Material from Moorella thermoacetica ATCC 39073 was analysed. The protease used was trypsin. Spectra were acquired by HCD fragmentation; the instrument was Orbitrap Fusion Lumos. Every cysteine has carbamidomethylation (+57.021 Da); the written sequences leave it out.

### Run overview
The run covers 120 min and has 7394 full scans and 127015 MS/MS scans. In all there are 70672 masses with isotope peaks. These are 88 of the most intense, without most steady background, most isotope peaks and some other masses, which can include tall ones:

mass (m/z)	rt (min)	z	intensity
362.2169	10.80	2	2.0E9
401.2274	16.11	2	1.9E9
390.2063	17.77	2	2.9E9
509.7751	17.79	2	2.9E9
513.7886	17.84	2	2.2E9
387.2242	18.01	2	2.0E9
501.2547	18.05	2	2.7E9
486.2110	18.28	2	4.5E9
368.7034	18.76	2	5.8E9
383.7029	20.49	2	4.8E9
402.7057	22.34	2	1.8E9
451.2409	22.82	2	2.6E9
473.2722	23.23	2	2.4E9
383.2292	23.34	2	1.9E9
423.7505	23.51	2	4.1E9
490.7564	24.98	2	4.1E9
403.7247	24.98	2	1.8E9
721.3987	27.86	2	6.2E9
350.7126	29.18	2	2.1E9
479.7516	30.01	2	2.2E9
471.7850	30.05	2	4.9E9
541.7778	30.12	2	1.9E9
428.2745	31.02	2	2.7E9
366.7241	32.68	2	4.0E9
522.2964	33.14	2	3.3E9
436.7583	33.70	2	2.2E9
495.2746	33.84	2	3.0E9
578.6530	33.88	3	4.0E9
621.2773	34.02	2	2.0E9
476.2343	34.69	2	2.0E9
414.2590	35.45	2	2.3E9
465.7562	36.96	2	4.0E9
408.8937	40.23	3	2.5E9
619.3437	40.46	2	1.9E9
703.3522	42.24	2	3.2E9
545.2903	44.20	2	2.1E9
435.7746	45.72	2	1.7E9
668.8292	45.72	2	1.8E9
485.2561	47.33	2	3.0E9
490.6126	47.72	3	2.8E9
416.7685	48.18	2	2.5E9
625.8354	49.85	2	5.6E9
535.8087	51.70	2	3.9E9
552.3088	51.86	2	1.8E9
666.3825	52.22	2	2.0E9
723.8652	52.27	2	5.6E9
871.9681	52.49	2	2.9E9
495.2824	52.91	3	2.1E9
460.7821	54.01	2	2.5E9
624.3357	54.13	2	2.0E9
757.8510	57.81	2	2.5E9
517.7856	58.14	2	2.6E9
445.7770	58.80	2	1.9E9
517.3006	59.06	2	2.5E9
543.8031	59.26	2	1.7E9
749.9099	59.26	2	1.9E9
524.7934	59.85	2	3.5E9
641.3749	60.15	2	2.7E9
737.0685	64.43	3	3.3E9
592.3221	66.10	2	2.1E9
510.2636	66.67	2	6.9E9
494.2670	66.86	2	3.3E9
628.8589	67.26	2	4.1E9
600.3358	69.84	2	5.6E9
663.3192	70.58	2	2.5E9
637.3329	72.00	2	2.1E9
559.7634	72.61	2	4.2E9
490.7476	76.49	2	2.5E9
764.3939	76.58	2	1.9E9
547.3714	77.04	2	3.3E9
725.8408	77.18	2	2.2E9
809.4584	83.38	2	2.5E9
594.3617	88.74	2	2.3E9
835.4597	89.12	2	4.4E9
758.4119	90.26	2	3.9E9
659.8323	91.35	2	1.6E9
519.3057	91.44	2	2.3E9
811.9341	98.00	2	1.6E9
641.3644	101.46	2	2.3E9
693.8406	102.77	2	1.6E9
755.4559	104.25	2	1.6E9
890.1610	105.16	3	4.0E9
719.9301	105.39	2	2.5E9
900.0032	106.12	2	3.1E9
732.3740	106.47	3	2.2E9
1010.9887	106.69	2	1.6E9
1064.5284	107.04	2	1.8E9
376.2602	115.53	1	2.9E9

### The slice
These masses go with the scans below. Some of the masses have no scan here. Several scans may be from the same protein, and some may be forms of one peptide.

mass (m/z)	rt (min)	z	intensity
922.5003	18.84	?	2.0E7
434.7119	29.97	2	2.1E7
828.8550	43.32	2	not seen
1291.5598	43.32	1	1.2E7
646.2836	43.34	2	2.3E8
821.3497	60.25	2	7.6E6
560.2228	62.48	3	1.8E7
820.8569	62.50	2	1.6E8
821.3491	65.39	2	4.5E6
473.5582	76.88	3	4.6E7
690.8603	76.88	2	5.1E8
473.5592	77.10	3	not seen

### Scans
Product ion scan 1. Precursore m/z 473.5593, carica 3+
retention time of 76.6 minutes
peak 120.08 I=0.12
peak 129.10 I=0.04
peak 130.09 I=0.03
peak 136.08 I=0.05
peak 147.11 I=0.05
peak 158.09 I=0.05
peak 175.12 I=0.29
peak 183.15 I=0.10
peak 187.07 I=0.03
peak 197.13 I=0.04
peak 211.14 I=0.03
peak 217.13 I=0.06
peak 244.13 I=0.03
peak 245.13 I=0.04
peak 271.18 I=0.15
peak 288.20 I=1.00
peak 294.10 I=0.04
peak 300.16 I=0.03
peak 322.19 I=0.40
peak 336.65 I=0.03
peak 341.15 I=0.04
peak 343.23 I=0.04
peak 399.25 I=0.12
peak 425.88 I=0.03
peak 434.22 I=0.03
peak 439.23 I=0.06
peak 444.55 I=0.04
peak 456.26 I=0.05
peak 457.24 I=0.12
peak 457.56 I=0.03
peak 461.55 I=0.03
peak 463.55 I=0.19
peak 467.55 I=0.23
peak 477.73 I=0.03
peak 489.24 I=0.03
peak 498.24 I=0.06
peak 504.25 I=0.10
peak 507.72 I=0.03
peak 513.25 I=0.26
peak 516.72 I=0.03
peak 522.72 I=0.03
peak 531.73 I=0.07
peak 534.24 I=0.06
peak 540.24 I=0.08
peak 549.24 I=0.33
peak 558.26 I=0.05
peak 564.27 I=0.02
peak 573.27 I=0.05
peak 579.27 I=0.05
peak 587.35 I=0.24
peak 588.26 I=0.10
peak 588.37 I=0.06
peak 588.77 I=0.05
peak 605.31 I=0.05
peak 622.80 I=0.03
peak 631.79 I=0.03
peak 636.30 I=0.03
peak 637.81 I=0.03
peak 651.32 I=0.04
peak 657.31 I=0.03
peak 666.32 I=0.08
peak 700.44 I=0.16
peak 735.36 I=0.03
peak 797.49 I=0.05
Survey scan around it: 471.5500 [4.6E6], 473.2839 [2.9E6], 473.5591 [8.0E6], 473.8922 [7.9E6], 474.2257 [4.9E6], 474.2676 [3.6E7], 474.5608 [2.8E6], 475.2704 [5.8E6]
Sequence: SGVLGVSGLSSDFR plus a calcium ion in place of two protons (+37.947 Da), site not determined
Estimated confidence: 20%
Next best: SGVLGVSGISSDFR + a calcium ion in place of two protons (+37.947 Da) (site open) (20%)
These differ only by I and L, which have the same mass.
Ion assignments, assuming the first: y1 +R (175.12), y2 +F (322.19), y10²⁺ (531.73), y12²⁺ +VL (637.81), y13²⁺ +G (666.32), y13³⁺ (444.55), b3 +SGV (244.13), y1-NH3 (158.09), y10-H2O²⁺ (522.72), y11-H2O²⁺ (579.27), y13-H2O²⁺ (657.31), precursor-H2O³⁺ (467.55), Imm-F (120.08)

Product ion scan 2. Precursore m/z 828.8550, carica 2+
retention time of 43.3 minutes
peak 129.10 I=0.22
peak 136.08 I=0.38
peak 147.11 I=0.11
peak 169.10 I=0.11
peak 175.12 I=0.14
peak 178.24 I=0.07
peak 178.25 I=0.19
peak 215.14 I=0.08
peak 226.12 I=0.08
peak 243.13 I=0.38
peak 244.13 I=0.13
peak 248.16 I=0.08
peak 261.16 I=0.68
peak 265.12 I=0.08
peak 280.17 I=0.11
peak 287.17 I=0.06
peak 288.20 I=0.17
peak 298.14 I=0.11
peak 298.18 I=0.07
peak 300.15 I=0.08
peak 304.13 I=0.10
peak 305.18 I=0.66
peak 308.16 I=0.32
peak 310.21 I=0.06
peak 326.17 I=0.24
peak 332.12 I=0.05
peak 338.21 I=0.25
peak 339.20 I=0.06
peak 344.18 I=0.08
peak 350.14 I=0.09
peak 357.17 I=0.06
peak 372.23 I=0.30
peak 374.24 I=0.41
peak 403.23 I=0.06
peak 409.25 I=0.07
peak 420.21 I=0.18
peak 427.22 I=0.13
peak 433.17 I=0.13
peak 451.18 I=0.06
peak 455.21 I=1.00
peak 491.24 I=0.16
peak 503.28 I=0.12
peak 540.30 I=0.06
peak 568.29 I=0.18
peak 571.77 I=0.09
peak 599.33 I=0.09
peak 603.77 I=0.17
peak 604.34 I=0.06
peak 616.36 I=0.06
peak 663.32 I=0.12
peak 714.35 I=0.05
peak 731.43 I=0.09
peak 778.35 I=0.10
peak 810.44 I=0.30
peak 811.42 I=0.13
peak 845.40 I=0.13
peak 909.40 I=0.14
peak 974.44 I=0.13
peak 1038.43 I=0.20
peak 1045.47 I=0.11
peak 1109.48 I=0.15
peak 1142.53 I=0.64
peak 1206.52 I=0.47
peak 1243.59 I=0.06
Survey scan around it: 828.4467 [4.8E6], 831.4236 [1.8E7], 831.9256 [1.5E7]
Sequence: EGYTPAEMDQVM(+15.99)NR
Estimated confidence: 99%
Ion assignments: y1 +R (175.12), y5 (663.32), y6 +D (778.35), y7 +M (909.40), y8 +E (1038.43), y9 +A (1109.48), y10 +P (1206.52), y10²⁺ (603.77), b3 +EGY (350.14), b4 +T (451.18), y5-CH4SO (599.33), y6-CH4SO (714.35), y7-CH4SO (845.40), y8-CH4SO (974.44), y9-CH4SO (1045.47), y10-CH4SO (1142.53), y10-CH4SO²⁺ (571.77), b3-H2O (332.12), b4-H2O (433.17), Imm-Y (136.08)

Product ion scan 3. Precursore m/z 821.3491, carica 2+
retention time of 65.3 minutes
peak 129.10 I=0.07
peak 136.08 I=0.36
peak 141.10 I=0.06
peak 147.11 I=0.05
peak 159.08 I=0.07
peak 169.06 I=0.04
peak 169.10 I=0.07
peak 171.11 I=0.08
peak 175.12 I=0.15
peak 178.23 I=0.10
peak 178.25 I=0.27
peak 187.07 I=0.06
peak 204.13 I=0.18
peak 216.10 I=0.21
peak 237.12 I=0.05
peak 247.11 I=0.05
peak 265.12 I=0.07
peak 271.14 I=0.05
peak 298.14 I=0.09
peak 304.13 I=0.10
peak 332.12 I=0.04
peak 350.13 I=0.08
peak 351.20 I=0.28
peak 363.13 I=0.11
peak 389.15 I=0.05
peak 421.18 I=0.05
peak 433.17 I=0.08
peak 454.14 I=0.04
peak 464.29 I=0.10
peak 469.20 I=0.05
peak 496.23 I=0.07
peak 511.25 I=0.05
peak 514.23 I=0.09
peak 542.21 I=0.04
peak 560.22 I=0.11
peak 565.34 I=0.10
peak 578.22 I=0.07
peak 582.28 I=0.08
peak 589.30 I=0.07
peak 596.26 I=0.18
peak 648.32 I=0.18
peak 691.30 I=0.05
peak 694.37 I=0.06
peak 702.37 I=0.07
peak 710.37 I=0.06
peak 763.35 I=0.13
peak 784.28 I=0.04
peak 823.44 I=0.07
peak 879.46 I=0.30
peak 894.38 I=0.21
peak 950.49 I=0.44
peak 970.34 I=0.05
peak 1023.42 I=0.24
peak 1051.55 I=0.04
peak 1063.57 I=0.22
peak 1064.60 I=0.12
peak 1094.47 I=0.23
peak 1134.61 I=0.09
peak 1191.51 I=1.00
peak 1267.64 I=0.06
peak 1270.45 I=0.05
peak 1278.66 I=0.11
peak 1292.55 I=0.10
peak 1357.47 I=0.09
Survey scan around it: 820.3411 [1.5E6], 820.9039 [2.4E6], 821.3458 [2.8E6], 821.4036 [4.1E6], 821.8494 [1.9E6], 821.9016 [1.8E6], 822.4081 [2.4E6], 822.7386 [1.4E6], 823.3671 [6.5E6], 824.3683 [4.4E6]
Compared with scan 2, this peptide measures about 15.01 Da lighter. Shared peaks include scan 2's b3 and y1. Shifted by that mass: scan 2's y5 to 648.32, y6 to 763.35, y7 to 894.38, y8 to 1023.42, y9 to 1094.47.
Sequence: EGYTPAEMDQVMN(+0.98)R
Estimated confidence: 95%
Ion assignments: y1 +R (175.12), y3 +MN(+0.98) (421.18), y5 +QV (648.32), y6 +D (763.35), y7 +M (894.38), y8 +E (1023.42), y9 +A (1094.47), y10 +P (1191.51), y10²⁺ (596.26), y11 +T (1292.55), b2 +EG (187.07), b3 +Y (350.13), b2-H2O (169.06), b3-H2O (332.12), b4-H2O (433.17), a2 (159.08), internal PA-CO (141.10), internal PA (169.10), internal YT-CO (237.12), internal YT-H2O (247.11), internal YT (265.12), internal PAE (298.14), Imm-Y (136.08)

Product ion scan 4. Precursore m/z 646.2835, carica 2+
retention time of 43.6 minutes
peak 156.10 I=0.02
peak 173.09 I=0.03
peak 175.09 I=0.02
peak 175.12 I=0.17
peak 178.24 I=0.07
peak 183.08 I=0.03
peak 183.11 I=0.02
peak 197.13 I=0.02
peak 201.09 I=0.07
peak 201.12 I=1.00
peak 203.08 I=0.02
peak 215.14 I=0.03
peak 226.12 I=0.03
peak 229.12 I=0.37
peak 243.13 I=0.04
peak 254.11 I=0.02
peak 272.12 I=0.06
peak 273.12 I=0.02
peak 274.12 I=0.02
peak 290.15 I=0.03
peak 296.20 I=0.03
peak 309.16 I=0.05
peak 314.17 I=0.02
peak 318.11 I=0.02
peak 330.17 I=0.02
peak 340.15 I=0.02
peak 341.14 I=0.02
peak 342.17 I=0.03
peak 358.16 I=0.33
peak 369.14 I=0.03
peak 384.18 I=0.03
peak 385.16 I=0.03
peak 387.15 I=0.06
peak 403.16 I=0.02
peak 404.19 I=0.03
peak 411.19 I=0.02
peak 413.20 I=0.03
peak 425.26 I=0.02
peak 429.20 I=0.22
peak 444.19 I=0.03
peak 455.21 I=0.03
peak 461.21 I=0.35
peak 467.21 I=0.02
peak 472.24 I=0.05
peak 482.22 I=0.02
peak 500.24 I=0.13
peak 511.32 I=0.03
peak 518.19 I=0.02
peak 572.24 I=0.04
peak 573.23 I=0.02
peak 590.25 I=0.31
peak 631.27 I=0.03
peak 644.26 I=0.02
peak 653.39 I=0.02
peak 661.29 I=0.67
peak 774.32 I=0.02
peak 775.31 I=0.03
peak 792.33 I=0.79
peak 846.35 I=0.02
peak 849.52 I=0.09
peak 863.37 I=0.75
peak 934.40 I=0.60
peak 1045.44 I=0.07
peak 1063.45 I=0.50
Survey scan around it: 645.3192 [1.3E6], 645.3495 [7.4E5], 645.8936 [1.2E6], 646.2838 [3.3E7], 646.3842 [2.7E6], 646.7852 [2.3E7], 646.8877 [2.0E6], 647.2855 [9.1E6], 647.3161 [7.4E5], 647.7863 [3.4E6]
Sequence: DIEAAMAEGNDR
Estimated confidence: 99%
Ion assignments: y1 +R (175.12), y2 +D (290.15), y3 +N (404.19), y4 +G (461.21), y5 +E (590.25), y6 +A (661.29), y7 +M (792.33), y8 +A (863.37), y9 +A (934.40), y10 +E (1063.45), b2 +DI (229.12), b3 +E (358.16), b4 +A (429.20), b5 +A (500.24), b6 +M (631.27), y2-NH3 (273.12), y4-NH3 (444.19), y5-H2O (572.24), y5-NH3 (573.23), y6-NH3 (644.26), y7-H2O (774.32), y7-NH3 (775.31), y8-NH3 (846.35), y10-H2O (1045.44), b3-H2O (340.15), b4-H2O (411.19), b5-H2O (482.22), a2 (201.12), a3 (330.17), a5 (472.24), internal EA-CO (173.09), internal AM-CO (175.09), internal EA-H2O (183.08), internal EA (201.09), internal AM (203.08), internal IE-CO (215.14), internal IE (243.13), internal EAA-H2O (254.11), internal EAA (272.12), internal AAM (274.12), internal IEA (314.17)

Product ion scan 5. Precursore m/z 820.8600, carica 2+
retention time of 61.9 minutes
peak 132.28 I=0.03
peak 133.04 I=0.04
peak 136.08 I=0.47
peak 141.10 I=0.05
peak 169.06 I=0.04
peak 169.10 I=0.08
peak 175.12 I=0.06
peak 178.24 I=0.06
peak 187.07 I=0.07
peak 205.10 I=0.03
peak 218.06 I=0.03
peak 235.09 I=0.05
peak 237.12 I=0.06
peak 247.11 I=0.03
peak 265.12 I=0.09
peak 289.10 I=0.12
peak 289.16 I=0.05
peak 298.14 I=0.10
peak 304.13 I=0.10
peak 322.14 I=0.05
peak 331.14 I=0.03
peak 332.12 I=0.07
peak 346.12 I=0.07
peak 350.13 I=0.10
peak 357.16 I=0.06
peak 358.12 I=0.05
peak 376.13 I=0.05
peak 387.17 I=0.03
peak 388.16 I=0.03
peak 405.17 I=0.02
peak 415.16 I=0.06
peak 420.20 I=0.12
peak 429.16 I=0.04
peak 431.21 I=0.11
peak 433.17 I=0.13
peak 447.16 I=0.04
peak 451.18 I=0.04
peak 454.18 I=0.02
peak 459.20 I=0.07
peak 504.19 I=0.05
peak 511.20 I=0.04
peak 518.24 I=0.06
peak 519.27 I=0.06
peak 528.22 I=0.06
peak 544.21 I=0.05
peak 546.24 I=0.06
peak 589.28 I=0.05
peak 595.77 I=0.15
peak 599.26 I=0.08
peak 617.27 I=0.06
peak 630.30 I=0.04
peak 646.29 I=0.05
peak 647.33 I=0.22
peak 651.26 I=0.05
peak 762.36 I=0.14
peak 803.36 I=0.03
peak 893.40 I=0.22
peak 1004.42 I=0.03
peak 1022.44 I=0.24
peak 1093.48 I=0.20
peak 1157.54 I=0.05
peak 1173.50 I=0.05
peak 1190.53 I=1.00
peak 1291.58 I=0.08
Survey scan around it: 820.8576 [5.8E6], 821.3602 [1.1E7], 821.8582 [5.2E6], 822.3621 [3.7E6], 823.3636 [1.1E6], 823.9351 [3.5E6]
Relative to scan 3, this peptide measures about 0.98 Da lighter. Recurring here: that scan's b2, b3 and y1. Moved by the same mass: that scan's y3 to 420.20, y5 to 647.33, y6 to 762.36, y7 to 893.40, y8 to 1022.44.
Sequence: EGYTPAEMDQVMNR
Estimated confidence: 99%
Ion assignments: y1 +R (175.12), y2 +N (289.16), y3 +M (420.20), y4 +V (519.27), y5 +Q (647.33), y6 +D (762.36), y7 +M (893.40), y8 +E (1022.44), y9 +A (1093.48), y10 +P (1190.53), y10²⁺ (595.77), y11 +T (1291.58), y11²⁺ (646.29), b2 +EG (187.07), b3 +Y (350.13), b4 +T (451.18), y5-NH3 (630.30), y8-H2O (1004.42), y10-NH3 (1173.50), b2-H2O (169.06), b3-H2O (332.12), b4-H2O (433.17), a3 (322.14), internal PA-CO (141.10), internal PA (169.10), internal YT-CO (237.12), internal YT-H2O (247.11), internal YT (265.12), internal PAE (298.14), internal PAEMD (544.21), Imm-Y (136.08)

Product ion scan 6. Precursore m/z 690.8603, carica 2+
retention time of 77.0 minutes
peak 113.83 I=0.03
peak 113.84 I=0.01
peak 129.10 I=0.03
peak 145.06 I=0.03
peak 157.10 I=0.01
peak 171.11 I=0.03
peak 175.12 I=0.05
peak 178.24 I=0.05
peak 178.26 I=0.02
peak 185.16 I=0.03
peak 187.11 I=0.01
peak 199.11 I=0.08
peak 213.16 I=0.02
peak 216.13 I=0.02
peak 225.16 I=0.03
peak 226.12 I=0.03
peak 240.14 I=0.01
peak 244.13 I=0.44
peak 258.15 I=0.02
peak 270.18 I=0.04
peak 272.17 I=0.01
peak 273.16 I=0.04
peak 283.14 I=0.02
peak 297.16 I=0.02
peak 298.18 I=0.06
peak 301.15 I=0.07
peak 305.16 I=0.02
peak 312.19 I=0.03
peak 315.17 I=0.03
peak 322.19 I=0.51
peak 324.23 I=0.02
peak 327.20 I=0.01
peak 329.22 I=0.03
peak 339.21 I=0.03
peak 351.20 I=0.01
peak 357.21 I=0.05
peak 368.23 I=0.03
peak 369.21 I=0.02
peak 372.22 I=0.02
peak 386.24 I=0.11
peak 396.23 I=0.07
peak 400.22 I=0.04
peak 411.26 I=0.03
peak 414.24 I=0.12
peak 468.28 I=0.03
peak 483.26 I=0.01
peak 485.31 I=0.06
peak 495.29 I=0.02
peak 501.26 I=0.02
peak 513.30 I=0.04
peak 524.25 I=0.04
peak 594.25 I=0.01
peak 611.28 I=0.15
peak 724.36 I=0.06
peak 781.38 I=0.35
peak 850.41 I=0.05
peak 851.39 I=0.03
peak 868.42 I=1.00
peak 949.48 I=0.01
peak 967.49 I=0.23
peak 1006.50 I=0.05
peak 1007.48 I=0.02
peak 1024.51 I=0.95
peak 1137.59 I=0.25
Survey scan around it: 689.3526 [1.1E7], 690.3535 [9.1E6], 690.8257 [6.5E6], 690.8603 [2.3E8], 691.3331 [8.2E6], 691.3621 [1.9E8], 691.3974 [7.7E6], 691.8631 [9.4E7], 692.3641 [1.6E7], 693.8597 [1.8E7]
Sequence: SGVLGVSGLSSDFR
Estimated confidence: 50%
Next best: SGVLGVSGISSDFR (50%)
These differ only by I and L, which have the same mass.
Ion assignments, assuming the first: y1 +R (175.12), y2 +F (322.19), y4 +SD (524.25), y5 +S (611.28), y6 +L (724.36), y7 +G (781.38), y8 +S (868.42), y9 +V (967.49), y10 +G (1024.51), y11 +L (1137.59), b2 +SG (145.06), b3 +V (244.13), b4 +L (357.21), b5 +G (414.24), b6 +V (513.30), y2-NH3 (305.16), y5-NH3 (594.25), y8-H2O (850.41), y8-NH3 (851.39), y9-H2O (949.48), y10-H2O (1006.50), y10-NH3 (1007.48), b3-H2O (226.12), b4-H2O (339.21), b5-H2O (396.23), b6-H2O (495.29), a3 (216.13), a4 (329.22), a5 (386.24), a6 (485.31), internal GV-CO (129.10), internal GV (157.10), internal LG (171.11), internal VL-CO (185.16), internal VS (187.11), internal VL (213.16), internal SGL-H2O (240.14), internal SGL (258.15), internal GVL (270.18), internal GVSG (301.15), internal GVLG (327.20)

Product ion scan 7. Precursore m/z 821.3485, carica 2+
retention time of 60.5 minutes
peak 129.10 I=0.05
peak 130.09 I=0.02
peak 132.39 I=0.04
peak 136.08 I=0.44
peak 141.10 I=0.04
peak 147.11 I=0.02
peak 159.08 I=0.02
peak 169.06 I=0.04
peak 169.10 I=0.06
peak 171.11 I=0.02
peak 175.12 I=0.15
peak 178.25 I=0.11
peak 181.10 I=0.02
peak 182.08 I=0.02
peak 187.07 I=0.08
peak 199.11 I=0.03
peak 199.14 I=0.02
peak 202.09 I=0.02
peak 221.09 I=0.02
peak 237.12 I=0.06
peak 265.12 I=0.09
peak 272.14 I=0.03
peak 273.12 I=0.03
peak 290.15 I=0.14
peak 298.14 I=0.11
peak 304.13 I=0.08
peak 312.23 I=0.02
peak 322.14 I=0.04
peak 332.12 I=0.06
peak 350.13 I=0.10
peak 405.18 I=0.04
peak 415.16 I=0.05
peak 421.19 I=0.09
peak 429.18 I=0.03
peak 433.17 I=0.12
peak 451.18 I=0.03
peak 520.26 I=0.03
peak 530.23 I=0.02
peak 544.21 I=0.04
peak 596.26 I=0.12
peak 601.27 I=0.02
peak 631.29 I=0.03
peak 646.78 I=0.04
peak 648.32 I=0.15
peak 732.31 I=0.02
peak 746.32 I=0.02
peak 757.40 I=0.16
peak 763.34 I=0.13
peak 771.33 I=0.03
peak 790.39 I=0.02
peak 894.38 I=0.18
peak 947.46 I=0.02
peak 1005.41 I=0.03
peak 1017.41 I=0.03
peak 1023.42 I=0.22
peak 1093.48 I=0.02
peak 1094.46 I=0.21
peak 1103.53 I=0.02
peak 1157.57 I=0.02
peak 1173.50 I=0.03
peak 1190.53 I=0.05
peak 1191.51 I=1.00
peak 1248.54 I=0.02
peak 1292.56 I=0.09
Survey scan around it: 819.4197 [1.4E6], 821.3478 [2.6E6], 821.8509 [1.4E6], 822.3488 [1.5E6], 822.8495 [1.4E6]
The same precursor as scan 3, but 5 min earlier. Shared peaks include scan 3's y5, y6, y7, y8, y9, y10, y10²⁺ and y11.
Sequence: EGYTPAEMDQVMN(+0.98)R
Estimated confidence: 99%
Ion assignments: y1 +R (175.12), y2 +N(+0.98) (290.15), y3 +M (421.19), y4 +V (520.26), y5 +Q (648.32), y6 +D (763.34), y7 +M (894.38), y8 +E (1023.42), y9 +A (1094.46), y10 +P (1191.51), y10²⁺ (596.26), y11 +T (1292.56), y11²⁺ (646.78), b2 +EG (187.07), b3 +Y (350.13), b4 +T (451.18), y2-H2O (272.14), y2-NH3 (273.12), y5-NH3 (631.29), y6-NH3 (746.32), y8-H2O (1005.41), y10-H2O (1173.50), b2-H2O (169.06), b3-H2O (332.12), b4-H2O (433.17), b5-H2O (530.23), b6-H2O (601.27), a2 (159.08), a3 (322.14), internal PA-CO (141.10), internal PA (169.10), internal TP-CO (171.11), internal TP-H2O (181.10), internal TP (199.11), internal GY (221.09), internal YT-CO (237.12), internal YT (265.12), internal PAE (298.14), internal PAEM (429.18), internal PAEMD (544.21), Imm-Y (136.08)

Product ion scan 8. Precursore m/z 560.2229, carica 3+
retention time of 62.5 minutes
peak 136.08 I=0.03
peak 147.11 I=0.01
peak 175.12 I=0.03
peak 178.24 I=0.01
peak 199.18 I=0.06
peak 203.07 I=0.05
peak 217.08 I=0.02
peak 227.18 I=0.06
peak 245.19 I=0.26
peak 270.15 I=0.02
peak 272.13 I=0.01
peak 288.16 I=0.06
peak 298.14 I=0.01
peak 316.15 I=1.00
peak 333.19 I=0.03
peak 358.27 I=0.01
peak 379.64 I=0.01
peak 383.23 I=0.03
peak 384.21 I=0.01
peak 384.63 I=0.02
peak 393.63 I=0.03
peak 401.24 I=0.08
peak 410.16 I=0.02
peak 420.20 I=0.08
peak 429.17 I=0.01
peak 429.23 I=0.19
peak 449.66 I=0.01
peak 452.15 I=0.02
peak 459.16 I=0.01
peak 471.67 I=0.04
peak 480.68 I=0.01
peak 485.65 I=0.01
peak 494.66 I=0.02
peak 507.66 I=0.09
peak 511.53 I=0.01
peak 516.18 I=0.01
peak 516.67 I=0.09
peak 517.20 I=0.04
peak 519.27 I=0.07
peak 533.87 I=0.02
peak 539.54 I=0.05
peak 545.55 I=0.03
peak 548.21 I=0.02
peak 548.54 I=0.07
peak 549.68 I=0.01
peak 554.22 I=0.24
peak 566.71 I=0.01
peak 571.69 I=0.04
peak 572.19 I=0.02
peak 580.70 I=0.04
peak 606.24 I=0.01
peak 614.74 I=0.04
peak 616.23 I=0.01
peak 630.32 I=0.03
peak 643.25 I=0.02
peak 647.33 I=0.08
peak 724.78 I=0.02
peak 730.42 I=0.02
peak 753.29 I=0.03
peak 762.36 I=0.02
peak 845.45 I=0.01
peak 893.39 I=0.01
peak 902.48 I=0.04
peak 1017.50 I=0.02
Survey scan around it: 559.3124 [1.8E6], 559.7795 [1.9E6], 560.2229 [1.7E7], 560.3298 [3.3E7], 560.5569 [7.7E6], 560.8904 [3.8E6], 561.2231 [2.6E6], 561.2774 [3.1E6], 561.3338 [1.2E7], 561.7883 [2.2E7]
Relative to scan 5, the neutral mass is about 37.94 Da heavier. The peaks in common include scan 5's y1, y3, y4, y5, y6 and y7. Moved by the same mass, divided by the ion's charge: scan 5's y10²⁺ to 614.74.
Sequence: EGYTPAEMDQVMNR, carrying a calcium ion in place of two protons (+37.947 Da) at an undetermined site
Estimated confidence: 75%
Ion assignments: y1 +R (175.12), y3 +MN (420.20), y4 +V (519.27), y5 +Q (647.33), y6 +D (762.36), y7 +M (893.39), y10²⁺ +PAE(+37.95) (614.74), y2-NH3 (272.13), precursor-H2O³⁺ (554.22), Imm-Y (136.08)

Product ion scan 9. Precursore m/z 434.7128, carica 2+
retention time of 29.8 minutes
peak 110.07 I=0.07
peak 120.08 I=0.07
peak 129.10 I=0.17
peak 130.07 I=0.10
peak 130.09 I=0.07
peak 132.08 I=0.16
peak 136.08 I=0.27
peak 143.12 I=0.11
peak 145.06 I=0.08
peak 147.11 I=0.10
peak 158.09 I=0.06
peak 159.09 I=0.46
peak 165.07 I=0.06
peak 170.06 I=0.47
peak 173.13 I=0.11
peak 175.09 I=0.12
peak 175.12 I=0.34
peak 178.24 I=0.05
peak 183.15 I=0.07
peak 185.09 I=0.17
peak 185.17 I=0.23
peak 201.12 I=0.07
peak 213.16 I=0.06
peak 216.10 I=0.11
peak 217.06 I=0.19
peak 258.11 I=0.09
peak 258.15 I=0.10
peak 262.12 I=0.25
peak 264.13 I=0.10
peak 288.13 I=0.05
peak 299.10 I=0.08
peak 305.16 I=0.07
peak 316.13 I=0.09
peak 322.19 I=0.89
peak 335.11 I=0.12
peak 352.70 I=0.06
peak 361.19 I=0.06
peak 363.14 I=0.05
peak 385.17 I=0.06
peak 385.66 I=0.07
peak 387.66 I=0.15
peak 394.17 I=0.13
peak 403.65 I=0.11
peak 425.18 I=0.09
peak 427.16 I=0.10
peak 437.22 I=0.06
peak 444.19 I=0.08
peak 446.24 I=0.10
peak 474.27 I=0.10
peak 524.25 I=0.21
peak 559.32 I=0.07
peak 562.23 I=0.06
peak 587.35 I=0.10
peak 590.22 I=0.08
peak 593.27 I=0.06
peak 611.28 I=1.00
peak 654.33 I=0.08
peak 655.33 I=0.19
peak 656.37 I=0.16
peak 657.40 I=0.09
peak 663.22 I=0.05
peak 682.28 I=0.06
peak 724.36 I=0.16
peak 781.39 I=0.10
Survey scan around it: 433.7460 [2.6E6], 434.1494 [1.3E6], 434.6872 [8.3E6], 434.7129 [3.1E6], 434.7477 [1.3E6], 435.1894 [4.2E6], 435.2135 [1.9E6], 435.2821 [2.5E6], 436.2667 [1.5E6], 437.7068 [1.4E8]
Sequence: SGLSSDFR
Estimated confidence: 50%
Next best: SGISSDFR (50%)
These differ only by I and L, which have the same mass.
Ion assignments, assuming the first: y1 +R (175.12), y2 +F (322.19), y3 +D (437.22), y4 +S (524.25), y5 +S (611.28), y6 +L (724.36), y7 +G (781.39), b2 +SG (145.06), b3 +L (258.15), y1-NH3 (158.09), y2-NH3 (305.16), y5-H2O (593.27), Imm-F (120.08)

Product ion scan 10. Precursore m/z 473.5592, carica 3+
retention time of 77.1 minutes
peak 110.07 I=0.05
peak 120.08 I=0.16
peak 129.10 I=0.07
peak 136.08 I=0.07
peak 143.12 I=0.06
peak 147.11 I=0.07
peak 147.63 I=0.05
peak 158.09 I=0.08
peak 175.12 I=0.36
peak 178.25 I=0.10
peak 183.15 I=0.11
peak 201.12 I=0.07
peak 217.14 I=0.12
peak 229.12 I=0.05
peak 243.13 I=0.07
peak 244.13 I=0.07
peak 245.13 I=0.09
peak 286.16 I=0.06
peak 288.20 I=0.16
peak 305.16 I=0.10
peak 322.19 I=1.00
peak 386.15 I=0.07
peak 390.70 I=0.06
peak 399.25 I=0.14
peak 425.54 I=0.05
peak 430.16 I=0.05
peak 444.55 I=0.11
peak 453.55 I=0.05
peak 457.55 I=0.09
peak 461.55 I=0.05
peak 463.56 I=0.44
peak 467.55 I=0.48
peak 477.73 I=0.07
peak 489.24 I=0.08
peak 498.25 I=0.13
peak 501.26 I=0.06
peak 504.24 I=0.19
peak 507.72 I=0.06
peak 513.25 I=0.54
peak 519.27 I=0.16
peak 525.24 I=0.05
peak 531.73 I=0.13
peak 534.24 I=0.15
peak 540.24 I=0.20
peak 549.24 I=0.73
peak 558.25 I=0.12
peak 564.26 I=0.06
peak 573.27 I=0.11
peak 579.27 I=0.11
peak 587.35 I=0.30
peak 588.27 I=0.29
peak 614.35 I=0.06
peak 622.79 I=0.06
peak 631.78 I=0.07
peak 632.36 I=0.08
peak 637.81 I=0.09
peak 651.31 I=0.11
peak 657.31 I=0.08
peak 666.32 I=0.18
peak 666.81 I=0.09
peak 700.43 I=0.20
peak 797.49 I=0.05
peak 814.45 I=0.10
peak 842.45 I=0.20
Sequence: SGVLGVSGLSSDFR with a calcium ion in place of two protons (+37.947 Da) (unlocalised)
Estimated confidence: 20%
Next best: SGVLGVSGISSDFR plus a calcium ion in place of two protons (+37.947 Da), site not determined (20%)
These differ only by I and L, which have the same mass.
Ion assignments, assuming the first: y1 +R (175.12), y2 +F (322.19), y10²⁺ (531.73), y11²⁺ +L (588.27), y12²⁺ +V (637.81), y12³⁺ (425.54), y13²⁺ +G (666.32), y13³⁺ (444.55), b3 +SGV (244.13), y1-NH3 (158.09), y2-NH3 (305.16), y11-H2O²⁺ (579.27), y13-H2O²⁺ (657.31), precursor-H2O³⁺ (467.55), Imm-F (120.08)

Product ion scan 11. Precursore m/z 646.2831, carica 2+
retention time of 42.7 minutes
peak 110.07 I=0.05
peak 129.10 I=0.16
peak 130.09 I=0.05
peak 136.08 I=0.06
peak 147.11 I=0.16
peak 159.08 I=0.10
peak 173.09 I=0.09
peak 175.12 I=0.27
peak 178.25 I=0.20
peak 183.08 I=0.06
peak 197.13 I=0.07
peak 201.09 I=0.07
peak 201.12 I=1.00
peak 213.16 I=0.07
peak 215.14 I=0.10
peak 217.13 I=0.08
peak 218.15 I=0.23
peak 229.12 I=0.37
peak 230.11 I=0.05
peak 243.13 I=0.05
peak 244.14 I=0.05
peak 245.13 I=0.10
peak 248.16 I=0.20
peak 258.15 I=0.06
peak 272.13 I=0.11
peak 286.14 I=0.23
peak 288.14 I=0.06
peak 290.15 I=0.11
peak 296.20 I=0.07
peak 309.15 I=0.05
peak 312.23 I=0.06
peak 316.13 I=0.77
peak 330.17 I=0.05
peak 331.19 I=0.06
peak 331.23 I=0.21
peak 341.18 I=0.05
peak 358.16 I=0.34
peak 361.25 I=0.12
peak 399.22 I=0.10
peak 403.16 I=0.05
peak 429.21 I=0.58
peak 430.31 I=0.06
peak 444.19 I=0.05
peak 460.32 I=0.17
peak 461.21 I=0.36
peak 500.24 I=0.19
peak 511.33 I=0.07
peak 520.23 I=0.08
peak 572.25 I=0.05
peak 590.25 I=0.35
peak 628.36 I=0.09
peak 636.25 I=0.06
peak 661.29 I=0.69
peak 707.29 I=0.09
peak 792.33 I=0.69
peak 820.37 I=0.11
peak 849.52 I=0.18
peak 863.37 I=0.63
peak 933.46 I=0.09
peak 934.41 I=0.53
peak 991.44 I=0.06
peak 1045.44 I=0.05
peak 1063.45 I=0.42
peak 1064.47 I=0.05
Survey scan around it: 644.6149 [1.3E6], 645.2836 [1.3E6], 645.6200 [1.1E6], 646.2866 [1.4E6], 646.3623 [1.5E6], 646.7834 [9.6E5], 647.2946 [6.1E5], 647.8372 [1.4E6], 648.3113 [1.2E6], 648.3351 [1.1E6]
Same precursor as scan 4. The peaks in common include that scan's y2, y4, y5, y6, y7, y8, y9 and y10.
Sequence: DIEAAMAEGNDR
Estimated confidence: 99%
Ion assignments: y1 +R (175.12), y2 +D (290.15), y4 +GN (461.21), y5 +E (590.25), y6 +A (661.29), y7 +M (792.33), y8 +A (863.37), y9 +A (934.41), y10 +E (1063.45), b2 +DI (229.12), b3 +E (358.16), y4-NH3 (444.19), y5-H2O (572.25), y10-H2O (1045.44), a2 (201.12), a3 (330.17), internal EA-CO (173.09), internal EA-H2O (183.08), internal EA (201.09), internal IE-CO (215.14), internal IE (243.13), internal EAAM (403.16)

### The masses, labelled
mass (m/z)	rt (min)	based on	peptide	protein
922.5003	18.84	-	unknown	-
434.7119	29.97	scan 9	SGLSSDFR (I or L uncertain)	ackA
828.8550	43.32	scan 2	EGYTPAEMDQVM(+15.99)NR	ackA
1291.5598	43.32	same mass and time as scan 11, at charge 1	DIEAAMAEGNDR	ackA
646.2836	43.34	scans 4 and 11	DIEAAMAEGNDR	ackA
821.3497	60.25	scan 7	EGYTPAEMDQVMN(+0.98)R	ackA
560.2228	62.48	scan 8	EGYTPAEMDQVMNR, carrying a calcium ion in place of two protons (+37.947 Da) at an undetermined site (uncertain)	ackA, if the peptide is right
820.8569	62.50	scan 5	EGYTPAEMDQVMNR	ackA
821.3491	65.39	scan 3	EGYTPAEMDQVMN(+0.98)R	ackA
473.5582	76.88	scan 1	SGVLGVSGLSSDFR plus a calcium ion in place of two protons (+37.947 Da), site not determined (only a guess)	ackA, if the peptide is right
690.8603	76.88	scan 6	SGVLGVSGLSSDFR (I or L uncertain)	ackA
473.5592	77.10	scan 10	SGVLGVSGLSSDFR, carrying a calcium ion in place of two protons (+37.947 Da) at an undetermined site (only a guess)	ackA, if the peptide is right

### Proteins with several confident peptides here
- Scans 2, 3, 4, 5, 6, 7, 9 and 11: 4 peptides of Acetate kinase (ackA, Q2RJY3). These scans cover residues 256-269 and 271-296 of its 397 residues. Scans 1, 8 and 10 may belong here too.